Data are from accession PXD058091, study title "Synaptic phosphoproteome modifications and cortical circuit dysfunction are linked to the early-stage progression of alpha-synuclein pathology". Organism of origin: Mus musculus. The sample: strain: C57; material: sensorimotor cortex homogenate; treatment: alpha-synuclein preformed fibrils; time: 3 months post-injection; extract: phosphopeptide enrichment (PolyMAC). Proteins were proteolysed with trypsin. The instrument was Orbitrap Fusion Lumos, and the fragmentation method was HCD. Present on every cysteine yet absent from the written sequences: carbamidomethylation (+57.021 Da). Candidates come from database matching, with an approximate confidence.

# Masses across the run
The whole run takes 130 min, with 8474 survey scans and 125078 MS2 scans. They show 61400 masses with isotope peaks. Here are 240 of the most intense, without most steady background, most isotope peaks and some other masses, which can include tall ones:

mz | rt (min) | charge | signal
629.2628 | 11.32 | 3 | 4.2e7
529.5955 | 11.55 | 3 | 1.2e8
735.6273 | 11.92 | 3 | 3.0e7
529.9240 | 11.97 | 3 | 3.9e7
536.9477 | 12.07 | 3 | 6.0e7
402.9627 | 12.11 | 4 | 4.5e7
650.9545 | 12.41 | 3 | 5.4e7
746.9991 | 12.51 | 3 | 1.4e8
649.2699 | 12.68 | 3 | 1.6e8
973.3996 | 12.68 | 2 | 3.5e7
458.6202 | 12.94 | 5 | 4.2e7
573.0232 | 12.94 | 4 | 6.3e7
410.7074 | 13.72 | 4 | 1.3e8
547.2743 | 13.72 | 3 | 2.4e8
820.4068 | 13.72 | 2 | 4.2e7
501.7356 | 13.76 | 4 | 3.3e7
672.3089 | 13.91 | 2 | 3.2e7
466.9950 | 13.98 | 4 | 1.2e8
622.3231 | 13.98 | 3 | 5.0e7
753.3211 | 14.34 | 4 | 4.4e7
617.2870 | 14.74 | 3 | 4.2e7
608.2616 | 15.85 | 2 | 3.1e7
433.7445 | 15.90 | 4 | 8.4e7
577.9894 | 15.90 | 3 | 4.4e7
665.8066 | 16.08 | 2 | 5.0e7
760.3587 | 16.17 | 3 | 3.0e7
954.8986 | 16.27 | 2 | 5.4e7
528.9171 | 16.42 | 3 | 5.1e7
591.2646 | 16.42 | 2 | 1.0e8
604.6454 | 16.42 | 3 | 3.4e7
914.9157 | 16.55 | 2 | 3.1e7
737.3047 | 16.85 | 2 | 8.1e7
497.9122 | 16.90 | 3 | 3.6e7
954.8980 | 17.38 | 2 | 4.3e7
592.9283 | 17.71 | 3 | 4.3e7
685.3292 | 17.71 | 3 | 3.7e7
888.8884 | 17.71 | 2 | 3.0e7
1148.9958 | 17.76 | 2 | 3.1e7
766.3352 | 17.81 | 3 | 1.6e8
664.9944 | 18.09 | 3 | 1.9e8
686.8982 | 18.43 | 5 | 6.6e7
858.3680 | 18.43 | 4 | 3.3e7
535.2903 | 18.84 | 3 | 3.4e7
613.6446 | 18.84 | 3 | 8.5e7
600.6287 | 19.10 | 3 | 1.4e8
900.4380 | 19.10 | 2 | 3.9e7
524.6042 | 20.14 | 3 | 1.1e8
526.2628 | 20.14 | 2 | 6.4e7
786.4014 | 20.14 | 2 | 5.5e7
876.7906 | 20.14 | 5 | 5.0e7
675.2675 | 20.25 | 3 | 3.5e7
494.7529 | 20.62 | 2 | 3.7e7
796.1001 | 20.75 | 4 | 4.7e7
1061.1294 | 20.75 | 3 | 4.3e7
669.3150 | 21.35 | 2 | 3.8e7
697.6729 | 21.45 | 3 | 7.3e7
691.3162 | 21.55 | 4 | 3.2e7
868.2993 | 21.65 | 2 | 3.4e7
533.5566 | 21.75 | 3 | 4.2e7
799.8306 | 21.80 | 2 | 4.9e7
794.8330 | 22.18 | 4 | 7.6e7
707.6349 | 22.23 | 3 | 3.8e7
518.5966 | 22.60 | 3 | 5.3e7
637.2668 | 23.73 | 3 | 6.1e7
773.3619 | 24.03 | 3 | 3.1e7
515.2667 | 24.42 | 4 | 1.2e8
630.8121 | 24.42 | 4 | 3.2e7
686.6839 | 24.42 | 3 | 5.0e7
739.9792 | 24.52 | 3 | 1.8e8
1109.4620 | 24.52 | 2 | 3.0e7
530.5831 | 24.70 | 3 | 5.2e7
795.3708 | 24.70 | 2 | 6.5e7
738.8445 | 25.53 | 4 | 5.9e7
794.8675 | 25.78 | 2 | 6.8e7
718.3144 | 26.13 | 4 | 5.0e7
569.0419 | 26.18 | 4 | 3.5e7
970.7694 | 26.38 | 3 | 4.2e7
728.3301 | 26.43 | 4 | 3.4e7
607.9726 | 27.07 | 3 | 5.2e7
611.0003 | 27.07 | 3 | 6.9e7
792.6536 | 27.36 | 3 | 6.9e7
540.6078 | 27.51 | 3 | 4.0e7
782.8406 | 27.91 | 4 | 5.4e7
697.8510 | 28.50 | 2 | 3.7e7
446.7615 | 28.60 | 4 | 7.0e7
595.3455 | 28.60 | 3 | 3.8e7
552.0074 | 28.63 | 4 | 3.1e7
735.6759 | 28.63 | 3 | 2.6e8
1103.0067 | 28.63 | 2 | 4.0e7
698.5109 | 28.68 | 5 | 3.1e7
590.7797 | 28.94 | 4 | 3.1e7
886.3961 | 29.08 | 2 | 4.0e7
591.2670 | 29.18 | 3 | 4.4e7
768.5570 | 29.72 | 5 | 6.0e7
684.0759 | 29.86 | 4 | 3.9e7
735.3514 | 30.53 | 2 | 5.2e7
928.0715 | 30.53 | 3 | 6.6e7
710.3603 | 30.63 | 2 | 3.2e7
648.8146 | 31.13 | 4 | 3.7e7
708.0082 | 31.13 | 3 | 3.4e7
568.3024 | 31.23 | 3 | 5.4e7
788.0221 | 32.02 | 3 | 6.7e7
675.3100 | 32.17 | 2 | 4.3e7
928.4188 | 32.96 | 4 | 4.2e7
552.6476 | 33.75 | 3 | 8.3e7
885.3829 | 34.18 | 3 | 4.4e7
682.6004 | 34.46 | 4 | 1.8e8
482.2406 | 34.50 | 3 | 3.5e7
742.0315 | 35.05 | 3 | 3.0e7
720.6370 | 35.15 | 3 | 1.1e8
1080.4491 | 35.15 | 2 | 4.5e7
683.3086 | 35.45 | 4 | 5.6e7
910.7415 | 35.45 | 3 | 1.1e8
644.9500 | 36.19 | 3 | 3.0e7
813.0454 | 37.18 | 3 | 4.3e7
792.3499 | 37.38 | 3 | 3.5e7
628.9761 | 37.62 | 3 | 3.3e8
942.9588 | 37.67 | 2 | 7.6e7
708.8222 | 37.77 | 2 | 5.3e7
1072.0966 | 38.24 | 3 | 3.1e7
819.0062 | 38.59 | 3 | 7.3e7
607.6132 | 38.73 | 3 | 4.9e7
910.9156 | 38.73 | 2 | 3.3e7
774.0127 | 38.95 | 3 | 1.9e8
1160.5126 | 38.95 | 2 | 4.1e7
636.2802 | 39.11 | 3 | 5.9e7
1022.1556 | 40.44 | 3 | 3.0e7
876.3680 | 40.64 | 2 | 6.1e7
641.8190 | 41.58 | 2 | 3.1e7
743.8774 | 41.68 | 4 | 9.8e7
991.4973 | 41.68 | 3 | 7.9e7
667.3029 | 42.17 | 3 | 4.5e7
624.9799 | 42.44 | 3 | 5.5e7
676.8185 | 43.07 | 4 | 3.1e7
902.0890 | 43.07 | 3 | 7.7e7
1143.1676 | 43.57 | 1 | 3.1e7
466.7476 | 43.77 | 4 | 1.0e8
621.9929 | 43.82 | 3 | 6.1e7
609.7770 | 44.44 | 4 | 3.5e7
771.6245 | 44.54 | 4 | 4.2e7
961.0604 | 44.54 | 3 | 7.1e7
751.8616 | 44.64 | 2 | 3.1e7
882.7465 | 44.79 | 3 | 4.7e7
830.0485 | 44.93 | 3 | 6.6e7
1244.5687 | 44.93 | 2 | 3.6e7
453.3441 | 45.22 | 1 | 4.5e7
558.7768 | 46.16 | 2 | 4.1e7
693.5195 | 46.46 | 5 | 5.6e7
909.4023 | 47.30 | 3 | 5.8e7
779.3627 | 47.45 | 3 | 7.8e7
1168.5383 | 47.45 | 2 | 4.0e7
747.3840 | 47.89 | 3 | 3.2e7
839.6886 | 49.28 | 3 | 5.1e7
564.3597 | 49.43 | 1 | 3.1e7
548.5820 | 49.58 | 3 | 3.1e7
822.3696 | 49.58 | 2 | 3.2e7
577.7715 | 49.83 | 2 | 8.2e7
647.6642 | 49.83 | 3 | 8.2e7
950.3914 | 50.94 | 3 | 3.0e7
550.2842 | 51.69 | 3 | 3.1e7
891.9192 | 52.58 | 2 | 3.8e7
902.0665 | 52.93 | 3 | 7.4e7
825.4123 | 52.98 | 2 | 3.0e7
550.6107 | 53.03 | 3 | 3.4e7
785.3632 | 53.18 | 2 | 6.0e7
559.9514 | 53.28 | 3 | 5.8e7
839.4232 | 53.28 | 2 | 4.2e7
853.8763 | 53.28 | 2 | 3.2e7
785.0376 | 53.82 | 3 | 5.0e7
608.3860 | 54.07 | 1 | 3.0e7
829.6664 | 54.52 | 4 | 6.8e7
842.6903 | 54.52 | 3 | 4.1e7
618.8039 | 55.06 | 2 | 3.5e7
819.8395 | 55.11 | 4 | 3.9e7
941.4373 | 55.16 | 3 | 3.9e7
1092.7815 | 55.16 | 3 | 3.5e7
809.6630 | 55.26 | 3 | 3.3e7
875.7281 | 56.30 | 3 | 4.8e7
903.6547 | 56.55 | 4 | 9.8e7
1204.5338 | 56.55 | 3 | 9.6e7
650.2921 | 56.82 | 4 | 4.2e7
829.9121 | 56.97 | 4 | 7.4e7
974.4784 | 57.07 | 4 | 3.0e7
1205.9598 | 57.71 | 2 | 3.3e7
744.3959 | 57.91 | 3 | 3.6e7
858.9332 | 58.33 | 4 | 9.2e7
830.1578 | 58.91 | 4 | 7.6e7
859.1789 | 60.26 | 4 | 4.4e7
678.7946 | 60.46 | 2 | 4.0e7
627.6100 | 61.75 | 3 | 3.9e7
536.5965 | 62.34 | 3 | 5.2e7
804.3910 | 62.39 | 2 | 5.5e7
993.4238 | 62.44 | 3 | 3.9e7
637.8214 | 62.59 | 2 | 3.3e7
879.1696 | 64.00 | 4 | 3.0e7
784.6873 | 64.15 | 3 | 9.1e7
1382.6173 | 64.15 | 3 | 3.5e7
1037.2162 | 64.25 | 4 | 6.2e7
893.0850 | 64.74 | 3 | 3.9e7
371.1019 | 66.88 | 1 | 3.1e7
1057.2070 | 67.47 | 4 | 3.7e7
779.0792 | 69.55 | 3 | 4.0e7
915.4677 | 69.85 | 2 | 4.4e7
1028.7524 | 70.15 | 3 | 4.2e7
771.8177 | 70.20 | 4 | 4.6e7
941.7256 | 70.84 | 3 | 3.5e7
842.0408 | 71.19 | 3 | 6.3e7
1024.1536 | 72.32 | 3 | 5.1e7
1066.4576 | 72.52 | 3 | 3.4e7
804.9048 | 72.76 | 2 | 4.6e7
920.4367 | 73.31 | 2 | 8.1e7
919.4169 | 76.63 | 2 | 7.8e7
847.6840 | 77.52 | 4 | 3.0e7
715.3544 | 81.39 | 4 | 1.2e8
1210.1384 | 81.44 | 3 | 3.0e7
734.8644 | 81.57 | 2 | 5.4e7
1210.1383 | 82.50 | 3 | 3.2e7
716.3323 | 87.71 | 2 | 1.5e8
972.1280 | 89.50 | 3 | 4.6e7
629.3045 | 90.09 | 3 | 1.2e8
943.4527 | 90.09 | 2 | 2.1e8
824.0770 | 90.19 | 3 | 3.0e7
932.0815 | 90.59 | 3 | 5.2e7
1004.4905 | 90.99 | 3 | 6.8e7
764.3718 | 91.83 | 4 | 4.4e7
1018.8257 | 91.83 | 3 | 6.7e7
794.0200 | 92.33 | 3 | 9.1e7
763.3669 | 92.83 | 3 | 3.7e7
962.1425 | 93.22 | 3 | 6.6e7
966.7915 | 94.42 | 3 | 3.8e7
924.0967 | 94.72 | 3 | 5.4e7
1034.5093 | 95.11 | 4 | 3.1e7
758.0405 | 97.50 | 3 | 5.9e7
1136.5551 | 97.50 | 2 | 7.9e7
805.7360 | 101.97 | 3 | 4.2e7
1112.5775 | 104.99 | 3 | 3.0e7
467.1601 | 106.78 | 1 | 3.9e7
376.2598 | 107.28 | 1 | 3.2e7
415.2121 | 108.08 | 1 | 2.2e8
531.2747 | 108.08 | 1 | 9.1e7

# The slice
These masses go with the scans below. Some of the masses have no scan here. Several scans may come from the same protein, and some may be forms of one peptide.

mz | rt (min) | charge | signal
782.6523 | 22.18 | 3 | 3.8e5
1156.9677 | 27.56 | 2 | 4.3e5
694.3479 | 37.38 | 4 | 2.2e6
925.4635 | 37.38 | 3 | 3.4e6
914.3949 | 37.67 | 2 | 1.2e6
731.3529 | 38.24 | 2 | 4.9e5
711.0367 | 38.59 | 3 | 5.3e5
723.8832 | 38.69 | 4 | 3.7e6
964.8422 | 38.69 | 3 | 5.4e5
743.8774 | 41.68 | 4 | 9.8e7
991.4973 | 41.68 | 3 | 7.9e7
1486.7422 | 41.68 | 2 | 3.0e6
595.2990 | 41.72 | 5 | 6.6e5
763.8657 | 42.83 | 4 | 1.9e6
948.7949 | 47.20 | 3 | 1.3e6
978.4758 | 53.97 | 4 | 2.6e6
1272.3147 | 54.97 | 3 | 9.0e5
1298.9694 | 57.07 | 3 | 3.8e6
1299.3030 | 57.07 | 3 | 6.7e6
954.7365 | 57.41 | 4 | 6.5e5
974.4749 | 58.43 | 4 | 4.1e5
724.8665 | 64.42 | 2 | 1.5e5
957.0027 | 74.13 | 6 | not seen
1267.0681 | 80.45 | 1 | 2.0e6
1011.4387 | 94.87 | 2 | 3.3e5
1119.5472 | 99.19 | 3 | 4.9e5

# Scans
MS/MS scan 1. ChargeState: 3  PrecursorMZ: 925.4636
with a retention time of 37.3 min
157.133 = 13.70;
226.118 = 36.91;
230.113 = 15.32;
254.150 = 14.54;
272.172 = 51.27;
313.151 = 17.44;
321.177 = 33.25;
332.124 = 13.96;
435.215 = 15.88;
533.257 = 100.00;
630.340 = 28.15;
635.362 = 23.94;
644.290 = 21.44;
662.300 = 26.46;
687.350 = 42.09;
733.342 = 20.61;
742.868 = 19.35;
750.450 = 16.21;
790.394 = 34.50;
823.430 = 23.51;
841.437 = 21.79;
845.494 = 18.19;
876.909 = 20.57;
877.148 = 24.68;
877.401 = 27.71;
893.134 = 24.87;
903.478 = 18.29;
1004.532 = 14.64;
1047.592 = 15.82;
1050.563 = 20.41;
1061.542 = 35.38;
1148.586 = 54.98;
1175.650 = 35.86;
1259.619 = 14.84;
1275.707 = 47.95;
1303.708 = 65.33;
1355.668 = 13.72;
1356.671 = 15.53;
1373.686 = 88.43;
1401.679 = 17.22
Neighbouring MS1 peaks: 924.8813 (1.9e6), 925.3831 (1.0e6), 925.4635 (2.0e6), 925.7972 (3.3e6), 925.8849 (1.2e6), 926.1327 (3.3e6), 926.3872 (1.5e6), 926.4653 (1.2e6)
Fragment matches:
y5: 533.257
y13: 1373.686
b12-H3PO4: 1303.708
y11: 1148.586
y13++: 687.350
int(PQ): 226.118
b11-H3PO4: 1175.650
y10: 1061.542
y7: 790.394
y3: 321.177
y6: 662.300
b6-H3PO4: 635.362
y6-H2O: 644.290
b6: 733.342
y14-NH3++: 742.868
y8: 903.478
b8-H3PO4: 845.494
int(PQS): 313.151
b12: 1401.679
b10-H3PO4: 1047.592
y13-NH3: 1356.671
int(TQ): 230.113
y12-NH3: 1259.619
y9: 1004.532
b3-H3PO4: 254.150
y13-H2O: 1355.668
a2: 157.133
Best match: ALS[Phospho]PQRPLTTQQPQSGTLKEPDSSK, almost certain

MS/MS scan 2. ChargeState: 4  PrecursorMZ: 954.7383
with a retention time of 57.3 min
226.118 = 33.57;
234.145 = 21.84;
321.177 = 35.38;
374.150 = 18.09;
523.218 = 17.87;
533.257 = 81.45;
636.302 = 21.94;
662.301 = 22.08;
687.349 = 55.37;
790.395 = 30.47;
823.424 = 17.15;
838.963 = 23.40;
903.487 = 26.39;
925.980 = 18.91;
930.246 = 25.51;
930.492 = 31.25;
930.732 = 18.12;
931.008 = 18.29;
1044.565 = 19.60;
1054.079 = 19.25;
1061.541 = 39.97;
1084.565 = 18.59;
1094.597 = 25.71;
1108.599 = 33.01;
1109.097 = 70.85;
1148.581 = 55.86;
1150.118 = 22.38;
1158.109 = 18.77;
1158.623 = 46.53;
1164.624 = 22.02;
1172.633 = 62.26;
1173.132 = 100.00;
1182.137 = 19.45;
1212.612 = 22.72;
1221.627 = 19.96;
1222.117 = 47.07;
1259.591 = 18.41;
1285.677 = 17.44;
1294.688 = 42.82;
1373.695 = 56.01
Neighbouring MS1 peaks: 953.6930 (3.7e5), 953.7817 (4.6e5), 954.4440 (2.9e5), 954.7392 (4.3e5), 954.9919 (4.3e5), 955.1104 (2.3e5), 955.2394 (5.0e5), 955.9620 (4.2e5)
Fragment matches:
b21-H3PO4++ isotope: 1173.132
y5: 533.257
b20-H3PO4++ isotope: 1109.097
b21-H3PO4++: 1172.633
y13: 1373.695
y11: 1148.581
y13++: 687.349
b12-H3PO4: 1294.688
y10: 1061.541
y3: 321.177
int(PQ): 226.118
b20-H3PO4++: 1108.599
y7: 790.395
y8: 903.487
b21-H2O++: 1212.612
y6: 662.301
y2: 234.145
b21++: 1221.627
b19-H3PO4++: 1044.565
b19-H2O++: 1084.565
b3: 374.150
Best match: MNQLLS[Phospho]RTPALSPQRPLTTQQPQSGTLKEPDSSK with an M+1 precursor, highly likely

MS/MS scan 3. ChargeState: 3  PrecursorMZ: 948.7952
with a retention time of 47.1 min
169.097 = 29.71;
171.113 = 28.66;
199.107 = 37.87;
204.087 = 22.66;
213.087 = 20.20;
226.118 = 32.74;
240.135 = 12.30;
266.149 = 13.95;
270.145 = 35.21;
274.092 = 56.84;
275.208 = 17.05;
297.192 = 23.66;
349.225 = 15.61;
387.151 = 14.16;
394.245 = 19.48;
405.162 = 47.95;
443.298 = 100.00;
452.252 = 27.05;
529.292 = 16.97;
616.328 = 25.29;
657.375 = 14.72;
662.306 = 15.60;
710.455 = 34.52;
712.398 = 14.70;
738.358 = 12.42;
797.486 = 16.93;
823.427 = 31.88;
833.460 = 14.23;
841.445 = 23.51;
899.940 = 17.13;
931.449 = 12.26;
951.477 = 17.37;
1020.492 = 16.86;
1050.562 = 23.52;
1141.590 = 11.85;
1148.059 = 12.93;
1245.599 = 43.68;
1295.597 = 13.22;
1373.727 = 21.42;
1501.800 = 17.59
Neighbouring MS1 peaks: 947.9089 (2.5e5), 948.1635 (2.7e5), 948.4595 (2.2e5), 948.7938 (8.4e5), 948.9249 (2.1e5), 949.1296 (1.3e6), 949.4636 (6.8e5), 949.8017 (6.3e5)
Fragment matches:
y4: 405.162
y12: 1245.599
b2: 199.107
b3: 270.145
a2: 171.113
b5-H3PO4: 452.252
b13-H3PO4: 1373.727
b14-H3PO4: 1501.800
y17-H2O++: 899.940
y10: 1020.492
y6: 662.306
b8-H3PO4: 833.460
y4-H2O: 387.151
y21++: 1148.059
b8: 931.449
b10: 1141.590
Best match: TPALS[Phospho]PQRPLTTQQPQSGTLKEPDSS, highly likely

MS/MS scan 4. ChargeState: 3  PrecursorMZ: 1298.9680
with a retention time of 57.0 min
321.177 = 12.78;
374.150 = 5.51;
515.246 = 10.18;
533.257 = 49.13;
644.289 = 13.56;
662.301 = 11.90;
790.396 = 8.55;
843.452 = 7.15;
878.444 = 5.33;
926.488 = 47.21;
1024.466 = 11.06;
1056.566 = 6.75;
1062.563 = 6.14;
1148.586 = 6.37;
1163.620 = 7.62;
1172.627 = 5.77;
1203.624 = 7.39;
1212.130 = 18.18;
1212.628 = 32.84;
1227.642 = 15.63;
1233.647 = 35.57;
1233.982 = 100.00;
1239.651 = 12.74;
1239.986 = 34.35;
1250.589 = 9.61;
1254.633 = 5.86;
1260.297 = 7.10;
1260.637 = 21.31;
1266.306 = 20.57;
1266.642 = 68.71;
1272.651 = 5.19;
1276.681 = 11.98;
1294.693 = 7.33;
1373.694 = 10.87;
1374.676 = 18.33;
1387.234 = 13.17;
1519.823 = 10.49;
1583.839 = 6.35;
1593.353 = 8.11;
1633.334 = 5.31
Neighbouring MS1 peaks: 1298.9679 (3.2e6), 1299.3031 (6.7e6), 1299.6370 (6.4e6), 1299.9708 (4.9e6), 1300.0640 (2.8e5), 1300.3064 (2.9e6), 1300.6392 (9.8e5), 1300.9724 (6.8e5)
Relative to scan 1, the neutral mass is about 1120.51 Da heavier. Recurring here: scan 1's y3, y5, y6, y7, y11 and y13.
Fragment matches:
parent-H3PO4+++ isotope: 1266.642
y5: 533.257
b8-H3PO4: 926.488
b21-H3PO4++: 1212.628
parent-H3PO4+++: 1266.306
y22++: 1212.130
y6-H2O: 644.289
y26-H3PO4++: 1387.234
y3: 321.177
y6: 662.301
b8: 1024.466
y13: 1373.694
y5-H2O: 515.246
y7: 790.396
y22-NH3++: 1203.624
b7: 843.452
y11: 1148.586
b3: 374.150
b15-H3PO4++: 878.444
Best match: MNQLLSRT[Phospho]PALS[Phospho]PQRPLTTQQPQSGTLKEPDSSK, more likely than not; MNQLLS[Phospho]RTPALS[Phospho]PQRPLTTQQPQSGTLKEPDSSK, less likely

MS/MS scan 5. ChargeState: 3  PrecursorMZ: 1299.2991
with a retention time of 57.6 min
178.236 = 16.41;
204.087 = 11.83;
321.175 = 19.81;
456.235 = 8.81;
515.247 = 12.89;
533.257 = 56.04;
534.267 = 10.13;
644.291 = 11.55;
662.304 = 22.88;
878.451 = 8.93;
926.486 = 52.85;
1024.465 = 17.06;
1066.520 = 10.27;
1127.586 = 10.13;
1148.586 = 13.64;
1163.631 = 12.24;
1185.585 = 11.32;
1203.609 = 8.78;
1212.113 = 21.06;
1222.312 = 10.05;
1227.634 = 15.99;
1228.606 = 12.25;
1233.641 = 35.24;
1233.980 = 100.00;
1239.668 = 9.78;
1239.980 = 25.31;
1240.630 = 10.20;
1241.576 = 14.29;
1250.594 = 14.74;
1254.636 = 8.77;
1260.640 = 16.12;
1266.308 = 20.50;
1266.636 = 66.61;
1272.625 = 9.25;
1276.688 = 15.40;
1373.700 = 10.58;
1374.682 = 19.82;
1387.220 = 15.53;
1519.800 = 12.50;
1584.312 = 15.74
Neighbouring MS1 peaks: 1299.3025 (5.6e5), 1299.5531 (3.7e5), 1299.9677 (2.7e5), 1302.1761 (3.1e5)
Fragment matches:
parent-H3PO4+++ isotope: 1266.636
y5: 533.257
b8-H3PO4: 926.486
y6: 662.304
y22++: 1212.113
parent-H3PO4+++: 1266.308
b12-H3PO4: 1374.682
y3: 321.175
b8: 1024.465
y26-H3PO4++: 1387.220
y11: 1148.586
y5-H2O: 515.247
y6-H2O: 644.291
y13: 1373.700
b15-H3PO4++: 878.451
y22-NH3++: 1203.609
Best match: MNQLLSRT[Phospho]PALS[Phospho]PQRPLTTQQPQSGTLKEPDSSK with an M+1 precursor, less likely; MNQLLS[Phospho]RTPALS[Phospho]PQRPLTTQQPQSGTLKEPDSSK with an M+1 precursor, less likely

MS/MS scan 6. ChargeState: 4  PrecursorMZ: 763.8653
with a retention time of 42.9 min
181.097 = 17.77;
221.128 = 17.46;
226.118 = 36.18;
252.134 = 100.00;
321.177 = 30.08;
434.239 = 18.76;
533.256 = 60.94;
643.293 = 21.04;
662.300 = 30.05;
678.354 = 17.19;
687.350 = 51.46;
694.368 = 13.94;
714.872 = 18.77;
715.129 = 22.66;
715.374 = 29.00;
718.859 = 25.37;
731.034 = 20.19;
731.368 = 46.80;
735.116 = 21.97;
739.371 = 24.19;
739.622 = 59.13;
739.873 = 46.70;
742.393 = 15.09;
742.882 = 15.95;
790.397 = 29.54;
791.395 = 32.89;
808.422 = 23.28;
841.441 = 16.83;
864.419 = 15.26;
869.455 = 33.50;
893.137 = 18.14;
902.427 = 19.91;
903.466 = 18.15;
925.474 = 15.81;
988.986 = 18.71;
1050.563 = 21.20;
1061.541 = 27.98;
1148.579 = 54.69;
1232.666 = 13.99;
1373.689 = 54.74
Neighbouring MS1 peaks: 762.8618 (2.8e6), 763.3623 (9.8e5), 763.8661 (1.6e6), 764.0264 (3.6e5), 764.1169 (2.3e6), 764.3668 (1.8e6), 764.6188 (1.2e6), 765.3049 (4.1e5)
Relative to scan 1, the neutral mass is about 278.06 Da heavier. Shared peaks include that scan's y3, y5, y6, y7, y10, y11, y13 and y13++.
Fragment matches:
b3-H3PO4: 252.134
y5: 533.256
parent-H3PO4++++ isotope: 739.622
y13: 1373.689
y11: 1148.579
y13++: 687.350
parent-H3PO4++++ 2nd isotope: 739.873
int(PQ): 226.118
b14-H3PO4++: 791.395
y3: 321.177
y6: 662.300
y7: 790.397
y10: 1061.541
parent-H3PO4++++: 739.371
y22+++: 808.422
b2-H3PO4: 181.097
Best match: T[Phospho]PALS[Phospho]PQRPLTTQQPQSGTLKEPDSSK, more likely than not; T[Phospho]PALSPQRPLT[Phospho]TQQPQSGTLKEPDSSK, less likely; T[Phospho]PALSPQRPLTT[Phospho]QQPQSGTLKEPDSSK, less likely

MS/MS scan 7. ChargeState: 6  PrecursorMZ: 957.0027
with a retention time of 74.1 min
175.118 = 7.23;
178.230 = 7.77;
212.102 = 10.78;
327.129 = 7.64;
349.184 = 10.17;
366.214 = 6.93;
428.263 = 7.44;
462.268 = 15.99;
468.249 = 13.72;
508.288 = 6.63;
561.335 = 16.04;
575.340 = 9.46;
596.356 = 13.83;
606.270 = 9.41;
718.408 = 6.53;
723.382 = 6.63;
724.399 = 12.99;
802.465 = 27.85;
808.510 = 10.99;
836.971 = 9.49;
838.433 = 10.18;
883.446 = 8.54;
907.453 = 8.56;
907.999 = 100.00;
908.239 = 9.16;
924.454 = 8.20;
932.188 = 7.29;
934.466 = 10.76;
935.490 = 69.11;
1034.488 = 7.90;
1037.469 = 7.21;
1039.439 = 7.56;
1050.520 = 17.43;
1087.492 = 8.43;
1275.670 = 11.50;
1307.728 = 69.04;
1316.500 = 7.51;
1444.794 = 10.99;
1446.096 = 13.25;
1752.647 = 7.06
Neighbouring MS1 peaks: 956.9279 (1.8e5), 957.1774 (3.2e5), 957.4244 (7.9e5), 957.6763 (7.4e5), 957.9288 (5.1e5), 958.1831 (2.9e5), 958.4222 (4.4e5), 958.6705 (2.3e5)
Fragment matches: -
Best match: unknown

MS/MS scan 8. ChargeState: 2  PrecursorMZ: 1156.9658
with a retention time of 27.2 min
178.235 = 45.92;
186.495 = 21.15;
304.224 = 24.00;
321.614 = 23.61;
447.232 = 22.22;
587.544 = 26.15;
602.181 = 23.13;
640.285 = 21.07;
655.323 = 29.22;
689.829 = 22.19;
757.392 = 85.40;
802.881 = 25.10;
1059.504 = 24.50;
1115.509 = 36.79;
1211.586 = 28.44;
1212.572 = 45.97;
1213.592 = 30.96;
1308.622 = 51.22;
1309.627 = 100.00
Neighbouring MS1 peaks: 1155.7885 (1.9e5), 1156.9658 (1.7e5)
Fragment matches: -
Best match: not identified

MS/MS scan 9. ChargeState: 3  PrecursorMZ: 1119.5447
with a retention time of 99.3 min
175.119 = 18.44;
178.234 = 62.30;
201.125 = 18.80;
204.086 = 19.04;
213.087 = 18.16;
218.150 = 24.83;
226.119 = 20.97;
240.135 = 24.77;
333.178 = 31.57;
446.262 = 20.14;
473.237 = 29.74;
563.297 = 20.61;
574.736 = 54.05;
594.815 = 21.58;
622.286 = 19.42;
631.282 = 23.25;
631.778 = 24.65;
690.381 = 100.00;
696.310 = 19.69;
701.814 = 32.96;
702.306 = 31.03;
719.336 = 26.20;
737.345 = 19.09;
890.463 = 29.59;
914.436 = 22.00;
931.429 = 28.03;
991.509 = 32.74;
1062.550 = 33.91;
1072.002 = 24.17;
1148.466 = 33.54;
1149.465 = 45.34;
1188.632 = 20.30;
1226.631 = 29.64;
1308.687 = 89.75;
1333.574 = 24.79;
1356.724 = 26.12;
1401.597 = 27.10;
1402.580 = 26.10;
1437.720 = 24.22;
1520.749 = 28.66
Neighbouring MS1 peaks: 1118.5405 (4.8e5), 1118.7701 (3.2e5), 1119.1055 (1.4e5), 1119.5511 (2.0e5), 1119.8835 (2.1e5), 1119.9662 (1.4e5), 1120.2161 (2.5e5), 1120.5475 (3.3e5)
Fragment matches:
y6: 690.381
b9++: 574.736
b9 isotope: 1149.465
y10: 1062.550
b9: 1148.466
y9: 991.509
y3: 333.178
int(PFID): 473.237
y23++: 1226.631
y8: 890.463
b12-H2O: 1401.597
b12-NH3: 1402.580
y2: 218.150
b10++ isotope: 631.778
b10++: 631.282
y4: 446.262
a2: 201.125
Best match: VENHYDFQDIASVVALTQTYATAEPFIDAK, highly likely

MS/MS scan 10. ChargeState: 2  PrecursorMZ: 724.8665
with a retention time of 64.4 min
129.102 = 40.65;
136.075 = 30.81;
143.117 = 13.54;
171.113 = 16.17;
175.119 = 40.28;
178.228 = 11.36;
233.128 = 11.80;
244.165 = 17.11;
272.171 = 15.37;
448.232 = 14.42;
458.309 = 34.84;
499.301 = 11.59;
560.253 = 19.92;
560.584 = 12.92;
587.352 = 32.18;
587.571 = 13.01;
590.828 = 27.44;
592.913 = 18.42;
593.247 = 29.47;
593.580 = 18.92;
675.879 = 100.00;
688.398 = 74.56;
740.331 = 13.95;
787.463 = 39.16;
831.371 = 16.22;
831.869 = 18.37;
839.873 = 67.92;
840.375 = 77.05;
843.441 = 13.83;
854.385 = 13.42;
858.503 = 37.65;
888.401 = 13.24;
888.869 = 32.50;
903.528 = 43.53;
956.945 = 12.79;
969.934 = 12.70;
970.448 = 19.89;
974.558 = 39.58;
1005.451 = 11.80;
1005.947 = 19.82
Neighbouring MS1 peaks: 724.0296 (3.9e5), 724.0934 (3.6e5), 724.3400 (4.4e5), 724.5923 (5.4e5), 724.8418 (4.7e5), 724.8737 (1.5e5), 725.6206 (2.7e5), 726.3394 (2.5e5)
Fragment matches:
parent-H3PO4++: 675.879
y9: 903.528
y1: 175.119
y10: 974.558
y12-H3PO4++: 590.828
b2: 171.113
b5-H3PO4: 448.232
a2: 143.117
Best match: GIS[Phospho]HASSAIVSLAR, highly likely

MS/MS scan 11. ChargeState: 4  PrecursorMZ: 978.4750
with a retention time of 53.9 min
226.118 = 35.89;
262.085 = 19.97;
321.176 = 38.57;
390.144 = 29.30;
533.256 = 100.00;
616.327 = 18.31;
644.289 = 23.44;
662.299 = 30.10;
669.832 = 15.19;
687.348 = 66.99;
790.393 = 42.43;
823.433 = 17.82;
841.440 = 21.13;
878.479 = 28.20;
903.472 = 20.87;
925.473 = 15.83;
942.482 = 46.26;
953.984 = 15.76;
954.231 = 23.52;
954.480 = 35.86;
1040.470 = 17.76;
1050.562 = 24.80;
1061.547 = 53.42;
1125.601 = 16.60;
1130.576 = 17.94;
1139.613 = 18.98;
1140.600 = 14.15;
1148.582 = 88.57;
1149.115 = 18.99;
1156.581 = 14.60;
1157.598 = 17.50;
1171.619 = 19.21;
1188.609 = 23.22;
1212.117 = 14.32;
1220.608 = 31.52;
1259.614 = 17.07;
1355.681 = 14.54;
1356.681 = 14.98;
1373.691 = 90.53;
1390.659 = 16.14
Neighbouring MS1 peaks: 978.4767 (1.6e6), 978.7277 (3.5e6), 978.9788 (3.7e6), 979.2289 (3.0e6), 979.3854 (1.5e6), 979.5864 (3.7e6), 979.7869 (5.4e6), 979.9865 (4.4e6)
Compared with scan 1, this peptide measures about 1136.50 Da heavier. Shared peaks include scan 1's y5, y6, y7, y8, y10, y11, y13 and y13++.
Fragment matches:
y5: 533.256
y13: 1373.691
y11: 1148.582
y13++: 687.348
y10: 1061.547
b8-H3PO4: 942.482
y7: 790.393
y3: 321.176
int(PQ): 226.118
parent-H3PO4++++ 2nd isotope: 954.480
b21-H3PO4++: 1220.608
y6: 662.299
b3: 390.144
parent-H3PO4++++ isotope: 954.231
y6-H2O: 644.289
b7-H3PO4: 841.440
y8: 903.472
b2: 262.085
y11-H2O: 1130.576
y12-NH3: 1259.614
b12-H3PO4: 1390.659
parent-H3PO4++++: 953.984
y13-H2O isotope: 1356.681
b20-H3PO4++: 1156.581
y13-H2O: 1355.681
Best match: M[Oxidation]NQLLS[Phospho]RTPALS[Phospho]PQRPLTTQQPQSGTLKEPDSSK, about even; M[Oxidation]NQLLSRT[Phospho]PALS[Phospho]PQRPLTTQQPQSGTLKEPDSSK, less likely

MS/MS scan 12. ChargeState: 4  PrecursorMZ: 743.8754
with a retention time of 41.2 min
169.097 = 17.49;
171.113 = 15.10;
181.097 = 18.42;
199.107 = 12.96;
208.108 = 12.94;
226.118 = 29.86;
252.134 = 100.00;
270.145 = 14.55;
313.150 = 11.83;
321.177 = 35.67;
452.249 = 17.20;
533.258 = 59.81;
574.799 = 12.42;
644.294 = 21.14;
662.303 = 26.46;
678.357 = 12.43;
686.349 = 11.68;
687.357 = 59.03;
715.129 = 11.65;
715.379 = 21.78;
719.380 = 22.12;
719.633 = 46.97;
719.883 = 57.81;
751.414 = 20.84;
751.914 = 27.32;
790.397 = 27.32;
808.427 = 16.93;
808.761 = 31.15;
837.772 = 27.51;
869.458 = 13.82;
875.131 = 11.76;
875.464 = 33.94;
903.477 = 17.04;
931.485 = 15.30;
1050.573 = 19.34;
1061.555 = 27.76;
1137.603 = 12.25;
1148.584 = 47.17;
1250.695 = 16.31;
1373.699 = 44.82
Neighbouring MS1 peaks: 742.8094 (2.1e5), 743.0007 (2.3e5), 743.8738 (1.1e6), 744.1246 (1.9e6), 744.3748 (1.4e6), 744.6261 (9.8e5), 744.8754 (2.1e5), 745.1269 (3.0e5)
Relative to scan 3, the neutral mass is about 128.11 Da heavier. Shared peaks include scan 3's b2 and b3. Moved by the same mass: that scan's y4 to 533.258 (y5 here), y6 to 790.397 (y7 here), y10 to 1148.584 (y11 here), y12 to 1373.699 (y13 here).
Fragment matches:
b3-H2O: 252.134
y5: 533.258
y13++: 687.357
parent-H3PO4++++ 2nd isotope: 719.883
y11: 1148.584
parent-H3PO4++++ isotope: 719.633
y13: 1373.699
y3: 321.177
y22+++ isotope: 808.761
int(PQ): 226.118
y10: 1061.555
b14-H3PO4++ isotope: 751.914
y7: 790.397
y6: 662.303
parent-H3PO4++++: 719.380
y6-H2O: 644.294
b14-H3PO4++: 751.414
b2-H2O: 181.097
int(PA): 169.097
y8++: 452.249
y8: 903.477
y22+++: 808.427
a2: 171.113
b3: 270.145
b2: 199.107
y11++: 574.799
int(PQS): 313.150
Best match: TPALS[Phospho]PQRPLTTQQPQSGTLKEPDSSK, more likely than not; TPALSPQRPLT[Phospho]TQQPQSGTLKEPDSSK, less likely; TPALSPQRPLTT[Phospho]QQPQSGTLKEPDSSK, less likely

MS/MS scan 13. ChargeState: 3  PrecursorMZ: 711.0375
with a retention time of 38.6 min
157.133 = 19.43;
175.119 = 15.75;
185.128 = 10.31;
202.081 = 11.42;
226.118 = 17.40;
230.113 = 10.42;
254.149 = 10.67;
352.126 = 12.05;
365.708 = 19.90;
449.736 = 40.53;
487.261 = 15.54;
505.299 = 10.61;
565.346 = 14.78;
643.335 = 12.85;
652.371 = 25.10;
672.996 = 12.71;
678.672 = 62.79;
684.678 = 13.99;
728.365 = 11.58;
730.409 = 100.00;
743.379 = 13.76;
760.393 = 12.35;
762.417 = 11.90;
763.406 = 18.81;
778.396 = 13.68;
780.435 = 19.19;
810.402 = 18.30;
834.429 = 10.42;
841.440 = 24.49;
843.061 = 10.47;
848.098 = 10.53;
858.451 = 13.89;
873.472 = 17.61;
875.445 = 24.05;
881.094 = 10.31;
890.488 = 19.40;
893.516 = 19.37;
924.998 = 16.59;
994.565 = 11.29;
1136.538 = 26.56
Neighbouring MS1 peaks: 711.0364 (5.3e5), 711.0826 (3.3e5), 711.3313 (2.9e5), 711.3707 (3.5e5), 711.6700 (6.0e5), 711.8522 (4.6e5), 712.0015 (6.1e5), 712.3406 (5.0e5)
Relative to scan 1, this peptide measures about 643.28 Da lighter. Shifted by that mass, divided by the ion's charge: that scan's y11 to 505.299 (y5 here), y13 to 730.409 (y7 here), y13++ to 365.708 (y7++ here).
Fragment matches:
y7: 730.409
y8-NH3: 841.440
y7++: 365.708
a2: 157.133
y16++: 890.488
y17-H3PO4++: 924.998
b3: 352.126
b3-H3PO4: 254.149
y5: 505.299
b2: 185.128
Best match: ALS[Phospho]PQRPLTTQQPQSGTLK, highly likely

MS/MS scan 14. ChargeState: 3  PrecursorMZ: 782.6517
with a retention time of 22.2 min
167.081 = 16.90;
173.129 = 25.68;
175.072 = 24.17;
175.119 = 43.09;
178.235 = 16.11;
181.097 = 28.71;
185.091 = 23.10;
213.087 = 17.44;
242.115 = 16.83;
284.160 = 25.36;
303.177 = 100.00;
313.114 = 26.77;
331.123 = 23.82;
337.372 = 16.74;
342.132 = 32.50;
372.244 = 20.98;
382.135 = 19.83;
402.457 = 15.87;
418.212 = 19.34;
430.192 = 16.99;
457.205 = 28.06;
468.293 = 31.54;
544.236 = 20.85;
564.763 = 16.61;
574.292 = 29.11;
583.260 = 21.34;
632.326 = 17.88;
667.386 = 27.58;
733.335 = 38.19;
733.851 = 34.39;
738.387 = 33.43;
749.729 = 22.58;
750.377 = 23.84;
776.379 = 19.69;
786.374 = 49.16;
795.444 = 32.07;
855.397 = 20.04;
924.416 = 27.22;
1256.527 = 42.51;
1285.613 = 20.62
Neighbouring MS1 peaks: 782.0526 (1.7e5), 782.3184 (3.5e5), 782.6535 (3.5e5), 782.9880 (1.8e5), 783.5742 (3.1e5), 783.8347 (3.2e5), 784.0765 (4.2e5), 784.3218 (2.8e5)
Fragment matches:
y2: 303.177
y7: 786.374
y1: 175.119
y12-H3PO4: 1256.527
y5: 574.292
int(PSSNA): 457.205
int(VSP): 284.160
b2: 175.072
b4-H2O: 331.123
y8-H3PO4: 855.397
y3: 418.212
b5-H2O: 430.192
int(PGS): 242.115
Best match: SSSSVSPSSNAPGSCS[Phospho]PDGVDQR with an M+1 precursor, highly likely

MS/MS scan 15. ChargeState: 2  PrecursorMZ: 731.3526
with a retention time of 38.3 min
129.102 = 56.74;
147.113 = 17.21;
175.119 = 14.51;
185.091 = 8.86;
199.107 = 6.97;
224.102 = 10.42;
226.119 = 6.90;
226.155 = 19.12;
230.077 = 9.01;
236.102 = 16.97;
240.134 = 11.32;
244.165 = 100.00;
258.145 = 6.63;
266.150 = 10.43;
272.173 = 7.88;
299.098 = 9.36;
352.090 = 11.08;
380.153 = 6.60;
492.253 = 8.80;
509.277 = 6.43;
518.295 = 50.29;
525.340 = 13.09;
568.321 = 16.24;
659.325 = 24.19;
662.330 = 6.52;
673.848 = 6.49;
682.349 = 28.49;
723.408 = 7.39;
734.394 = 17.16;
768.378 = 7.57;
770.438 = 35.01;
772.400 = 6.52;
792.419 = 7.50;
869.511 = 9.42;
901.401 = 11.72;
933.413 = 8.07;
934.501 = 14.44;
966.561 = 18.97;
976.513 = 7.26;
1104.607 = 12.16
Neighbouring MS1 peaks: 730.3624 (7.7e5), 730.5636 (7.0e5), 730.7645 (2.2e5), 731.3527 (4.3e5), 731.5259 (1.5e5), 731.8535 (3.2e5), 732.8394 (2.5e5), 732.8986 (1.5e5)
Fragment matches:
y2: 244.165
y1-H2O: 129.102
y11-H3PO4++: 518.295
y8: 770.438
y13++: 659.325
y2-H2O: 226.155
y10: 966.561
y1: 147.113
y5: 525.340
int(PSS[Phospho]): 352.090
b3-H2O: 224.102
y9: 869.511
int(SP): 185.091
int(TP): 199.107
Best match: GSPSS[Phospho]PVGSTPAIPK, highly likely; GSPS[Phospho]SPVGSTPAIPK, less likely

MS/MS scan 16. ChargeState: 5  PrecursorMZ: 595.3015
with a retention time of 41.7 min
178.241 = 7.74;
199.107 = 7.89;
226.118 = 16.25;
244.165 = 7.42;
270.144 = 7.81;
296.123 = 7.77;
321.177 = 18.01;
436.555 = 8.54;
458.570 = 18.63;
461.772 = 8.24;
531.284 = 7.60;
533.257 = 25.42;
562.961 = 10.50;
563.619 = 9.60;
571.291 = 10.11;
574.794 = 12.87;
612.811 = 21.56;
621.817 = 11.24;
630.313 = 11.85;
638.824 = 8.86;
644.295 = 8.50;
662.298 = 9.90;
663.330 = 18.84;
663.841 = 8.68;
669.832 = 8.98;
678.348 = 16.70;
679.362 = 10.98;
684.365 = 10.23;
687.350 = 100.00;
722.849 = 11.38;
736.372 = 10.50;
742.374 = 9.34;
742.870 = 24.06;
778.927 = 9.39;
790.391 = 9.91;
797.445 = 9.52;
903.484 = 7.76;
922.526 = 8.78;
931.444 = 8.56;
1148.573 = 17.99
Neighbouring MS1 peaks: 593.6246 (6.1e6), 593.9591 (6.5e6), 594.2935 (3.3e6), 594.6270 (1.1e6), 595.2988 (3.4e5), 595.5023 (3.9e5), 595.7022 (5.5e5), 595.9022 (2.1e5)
Against scan 3, this peptide measures about 128.11 Da heavier. Shared peaks include scan 3's b2, b3 and b8. Shifted by that mass: scan 3's y4 to 533.257 (y5 here).
Fragment matches:
y13++: 687.350
y5: 533.257
y14-NH3++: 742.870
b11-H2O++: 612.811
b12-H2O++: 663.330
y13+++: 458.570
y3: 321.177
y11: 1148.573
y13-H2O++: 678.348
int(PQ): 226.118
y11++: 574.794
y12-NH3++: 630.313
b11++: 621.817
b13++: 736.372
b10++: 571.291
y7: 790.391
y6: 662.298
y14-H2O++: 742.374
y12++: 638.824
b8: 931.444
y6-H2O: 644.295
b2: 199.107
b3: 270.144
y8: 903.484
y10++: 531.284
Best match: TPALS[Phospho]PQRPLTTQQPQSGTLKEPDSSK, highly likely

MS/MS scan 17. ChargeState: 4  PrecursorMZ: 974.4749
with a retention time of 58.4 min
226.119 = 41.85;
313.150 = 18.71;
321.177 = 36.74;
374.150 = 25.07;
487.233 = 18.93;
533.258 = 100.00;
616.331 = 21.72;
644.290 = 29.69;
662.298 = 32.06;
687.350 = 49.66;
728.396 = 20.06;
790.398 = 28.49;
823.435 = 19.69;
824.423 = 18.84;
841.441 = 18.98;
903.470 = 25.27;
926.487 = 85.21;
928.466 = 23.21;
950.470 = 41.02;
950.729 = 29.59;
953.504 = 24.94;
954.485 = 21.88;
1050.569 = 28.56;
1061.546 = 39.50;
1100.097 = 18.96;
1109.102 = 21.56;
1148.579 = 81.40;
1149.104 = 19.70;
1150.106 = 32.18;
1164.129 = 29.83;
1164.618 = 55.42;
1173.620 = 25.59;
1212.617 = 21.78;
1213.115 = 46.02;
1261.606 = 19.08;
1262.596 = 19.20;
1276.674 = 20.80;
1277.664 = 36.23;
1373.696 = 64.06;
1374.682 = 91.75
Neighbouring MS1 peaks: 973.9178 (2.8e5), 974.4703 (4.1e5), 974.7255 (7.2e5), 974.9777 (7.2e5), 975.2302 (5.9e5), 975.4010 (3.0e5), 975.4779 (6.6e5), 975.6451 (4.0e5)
Compared with scan 16, the neutral mass is about 922.40 Da heavier. Recurring here: that scan's y3, y5, y6, y7, y8, y11 and y13++.
Fragment matches:
y5: 533.258
b8-H3PO4: 926.487
y11: 1148.579
y13: 1373.696
y13++: 687.350
b21-H3PO4++ isotope: 1213.115
int(PQ): 226.119
y10: 1061.546
y3: 321.177
y6: 662.298
y6-H2O: 644.290
y7: 790.398
y8: 903.470
b3: 374.150
b21-H3PO4++: 1212.617
b21++: 1261.606
b4: 487.233
int(PQS): 313.150
Best match: MNQLLS[Phospho]RTPALS[Phospho]PQRPLTTQQPQSGTLKEPDSSK, more likely than not; MNQLLS[Phospho]RTPALSPQRPLT[Phospho]TQQPQSGTLKEPDSSK, less likely; MNQLLS[Phospho]RTPALSPQRPLTT[Phospho]QQPQSGTLKEPDSSK, less likely

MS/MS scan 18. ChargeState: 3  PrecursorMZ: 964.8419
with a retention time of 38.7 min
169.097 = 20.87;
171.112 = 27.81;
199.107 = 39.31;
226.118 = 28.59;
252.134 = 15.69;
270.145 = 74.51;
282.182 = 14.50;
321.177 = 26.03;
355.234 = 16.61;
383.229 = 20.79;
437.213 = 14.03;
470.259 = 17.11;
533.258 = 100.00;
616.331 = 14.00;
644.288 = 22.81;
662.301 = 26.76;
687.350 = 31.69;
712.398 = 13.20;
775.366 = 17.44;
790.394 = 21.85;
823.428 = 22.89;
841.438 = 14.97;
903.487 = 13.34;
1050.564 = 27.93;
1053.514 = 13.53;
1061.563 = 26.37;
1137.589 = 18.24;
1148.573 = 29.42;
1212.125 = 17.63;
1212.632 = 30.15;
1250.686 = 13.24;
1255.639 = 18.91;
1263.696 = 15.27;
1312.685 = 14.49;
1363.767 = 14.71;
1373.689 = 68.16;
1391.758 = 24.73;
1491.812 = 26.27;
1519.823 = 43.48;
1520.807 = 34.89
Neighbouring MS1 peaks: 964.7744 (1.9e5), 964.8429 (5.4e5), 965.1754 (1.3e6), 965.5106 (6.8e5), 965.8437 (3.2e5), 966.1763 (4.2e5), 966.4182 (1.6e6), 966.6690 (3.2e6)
Against scan 16, this peptide measures about 79.97 Da lighter. Shared peaks include scan 16's b3, y3, y5, y6, y7, y8, y11 and y13++.
Fragment matches:
y5: 533.258
b3: 270.145
y13: 1373.689
b14: 1519.823
b2: 199.107
y13++: 687.350
y22++ isotope: 1212.632
y11: 1148.573
int(PQ): 226.118
a2: 171.112
y6: 662.301
y10: 1061.563
y3: 321.177
b13: 1391.758
y6-H2O: 644.288
y7: 790.394
int(PA): 169.097
b4: 383.229
y23++: 1255.639
y22++: 1212.125
b5: 470.259
a4: 355.234
b3-H2O: 252.134
b12: 1263.696
a13: 1363.767
int(PAL): 282.182
y8: 903.487
Best match: TPALSPQRPLTTQQPQSGTLKEPDSSK, almost certain

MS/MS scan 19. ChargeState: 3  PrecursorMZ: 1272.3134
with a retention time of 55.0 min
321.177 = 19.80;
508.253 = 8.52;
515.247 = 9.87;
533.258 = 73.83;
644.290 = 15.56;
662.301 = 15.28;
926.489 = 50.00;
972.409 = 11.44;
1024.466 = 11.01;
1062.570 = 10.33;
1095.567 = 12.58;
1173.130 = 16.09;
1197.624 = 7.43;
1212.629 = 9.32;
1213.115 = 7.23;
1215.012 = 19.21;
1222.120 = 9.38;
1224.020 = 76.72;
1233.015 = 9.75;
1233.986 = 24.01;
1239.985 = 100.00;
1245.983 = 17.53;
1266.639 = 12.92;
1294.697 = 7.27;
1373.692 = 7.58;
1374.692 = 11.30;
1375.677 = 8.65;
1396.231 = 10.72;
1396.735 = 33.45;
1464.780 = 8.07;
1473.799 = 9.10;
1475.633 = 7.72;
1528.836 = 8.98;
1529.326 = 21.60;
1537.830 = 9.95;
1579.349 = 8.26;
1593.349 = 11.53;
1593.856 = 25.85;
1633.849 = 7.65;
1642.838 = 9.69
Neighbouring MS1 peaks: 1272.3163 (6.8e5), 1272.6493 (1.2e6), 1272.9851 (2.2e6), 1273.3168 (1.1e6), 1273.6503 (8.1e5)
Fragment matches:
y5: 533.258
b8-H3PO4: 926.489
y26++ isotope: 1396.735
y3: 321.177
y6-H2O: 644.290
y6: 662.301
parent-NH3+++: 1266.639
y13 isotope: 1374.692
b8: 1024.466
y26++: 1396.231
y5-H2O: 515.247
y13: 1373.692
b12-H3PO4: 1294.697
b21-NH3++: 1213.115
Best match: MNQLLSRT[Phospho]PALSPQRPLTTQQPQSGTLKEPDSSK, less likely; MNQLLS[Phospho]RTPALSPQRPLTTQQPQSGTLKEPDSSK, less likely

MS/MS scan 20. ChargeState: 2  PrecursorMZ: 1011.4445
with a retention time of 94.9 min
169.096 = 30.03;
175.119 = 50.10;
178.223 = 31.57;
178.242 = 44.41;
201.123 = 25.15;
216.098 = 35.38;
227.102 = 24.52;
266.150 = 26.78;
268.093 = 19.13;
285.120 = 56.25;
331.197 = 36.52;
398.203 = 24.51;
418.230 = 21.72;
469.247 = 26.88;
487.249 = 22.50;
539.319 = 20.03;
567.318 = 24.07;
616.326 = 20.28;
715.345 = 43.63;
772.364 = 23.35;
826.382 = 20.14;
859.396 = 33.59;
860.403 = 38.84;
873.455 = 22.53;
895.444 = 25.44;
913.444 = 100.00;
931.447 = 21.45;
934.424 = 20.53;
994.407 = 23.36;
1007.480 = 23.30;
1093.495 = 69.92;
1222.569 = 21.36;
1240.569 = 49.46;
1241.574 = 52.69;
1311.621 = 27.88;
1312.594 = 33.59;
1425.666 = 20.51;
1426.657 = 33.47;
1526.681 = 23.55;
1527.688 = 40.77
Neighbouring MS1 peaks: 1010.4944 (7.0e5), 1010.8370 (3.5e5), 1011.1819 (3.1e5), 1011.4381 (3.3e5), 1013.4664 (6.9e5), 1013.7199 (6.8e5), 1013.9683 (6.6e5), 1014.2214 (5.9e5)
Fragment matches:
y9: 1093.495
b3-H3PO4: 285.120
y10 isotope: 1241.574
y1: 175.119
y10: 1240.569
y13 isotope: 1527.688
b2: 216.098
y7: 859.396
y11: 1311.621
y3: 469.247
b4-H3PO4: 398.203
y13: 1526.681
y6: 772.364
y10-H2O: 1222.569
y12: 1425.666
Best match: SQS[Phospho]LTNAFSFSESSFFR, highly likely

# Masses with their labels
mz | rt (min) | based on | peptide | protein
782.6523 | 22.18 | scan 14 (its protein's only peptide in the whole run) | SSSSVSPSSNAPGSCS[Phospho]PDGVDQR with an M+1 precursor | Ptpn3 (rests on one peptide)
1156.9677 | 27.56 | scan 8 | unknown | -
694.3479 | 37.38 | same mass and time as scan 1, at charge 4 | ALS[Phospho]PQRPLTTQQPQSGTLKEPDSSK | Syn2
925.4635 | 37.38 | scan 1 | ALS[Phospho]PQRPLTTQQPQSGTLKEPDSSK | Syn2
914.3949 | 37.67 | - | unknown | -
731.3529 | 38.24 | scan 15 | GSPSS[Phospho]PVGSTPAIPK (site uncertain) | Znf532
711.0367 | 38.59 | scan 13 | ALS[Phospho]PQRPLTTQQPQSGTLK | Syn2
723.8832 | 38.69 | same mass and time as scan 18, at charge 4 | TPALSPQRPLTTQQPQSGTLKEPDSSK | Syn2
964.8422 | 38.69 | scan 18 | TPALSPQRPLTTQQPQSGTLKEPDSSK | Syn2
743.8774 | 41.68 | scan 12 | TPALS[Phospho]PQRPLTTQQPQSGTLKEPDSSK (site uncertain) | Syn2
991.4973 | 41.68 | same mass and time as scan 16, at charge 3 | TPALS[Phospho]PQRPLTTQQPQSGTLKEPDSSK | Syn2
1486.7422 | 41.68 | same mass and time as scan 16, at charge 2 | TPALS[Phospho]PQRPLTTQQPQSGTLKEPDSSK | Syn2
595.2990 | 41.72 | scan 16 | TPALS[Phospho]PQRPLTTQQPQSGTLKEPDSSK | Syn2
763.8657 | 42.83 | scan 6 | T[Phospho]PALS[Phospho]PQRPLTTQQPQSGTLKEPDSSK (site uncertain) | Syn2
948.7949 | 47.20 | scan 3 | TPALS[Phospho]PQRPLTTQQPQSGTLKEPDSS | Syn2
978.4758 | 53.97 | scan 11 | M[Oxidation]NQLLS[Phospho]RTPALS[Phospho]PQRPLTTQQPQSGTLKEPDSSK (site uncertain) | Syn2
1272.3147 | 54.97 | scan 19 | MNQLLSRT[Phospho]PALSPQRPLTTQQPQSGTLKEPDSSK (only a guess) | Syn2, if the peptide is right
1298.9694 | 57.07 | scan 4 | MNQLLSRT[Phospho]PALS[Phospho]PQRPLTTQQPQSGTLKEPDSSK (site uncertain) | Syn2
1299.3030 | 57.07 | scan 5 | MNQLLSRT[Phospho]PALS[Phospho]PQRPLTTQQPQSGTLKEPDSSK with an M+1 precursor (only a guess) | Syn2, if the peptide is right
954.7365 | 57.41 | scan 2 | MNQLLS[Phospho]RTPALSPQRPLTTQQPQSGTLKEPDSSK with an M+1 precursor | Syn2
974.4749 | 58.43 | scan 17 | MNQLLS[Phospho]RTPALS[Phospho]PQRPLTTQQPQSGTLKEPDSSK (uncertain) | Syn2, if the peptide is right
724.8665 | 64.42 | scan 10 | GIS[Phospho]HASSAIVSLAR | Otud7a
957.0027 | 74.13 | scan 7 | unknown | -
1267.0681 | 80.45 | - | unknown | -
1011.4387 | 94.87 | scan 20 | SQS[Phospho]LTNAFSFSESSFFR | Syn2
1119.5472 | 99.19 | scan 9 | VENHYDFQDIASVVALTQTYATAEPFIDAK | Syn2

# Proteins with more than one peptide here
- Scans 1, 2, 3, 4, 6, 9, 11, 12, 13, 16, 18 and 20: 7 peptides of Synapsin-2 (Syn2, Q64332). These scans cover residues 283-312, 415-448 and 544-560 of its 586 residues. Scans 5, 17 and 19 may belong here too.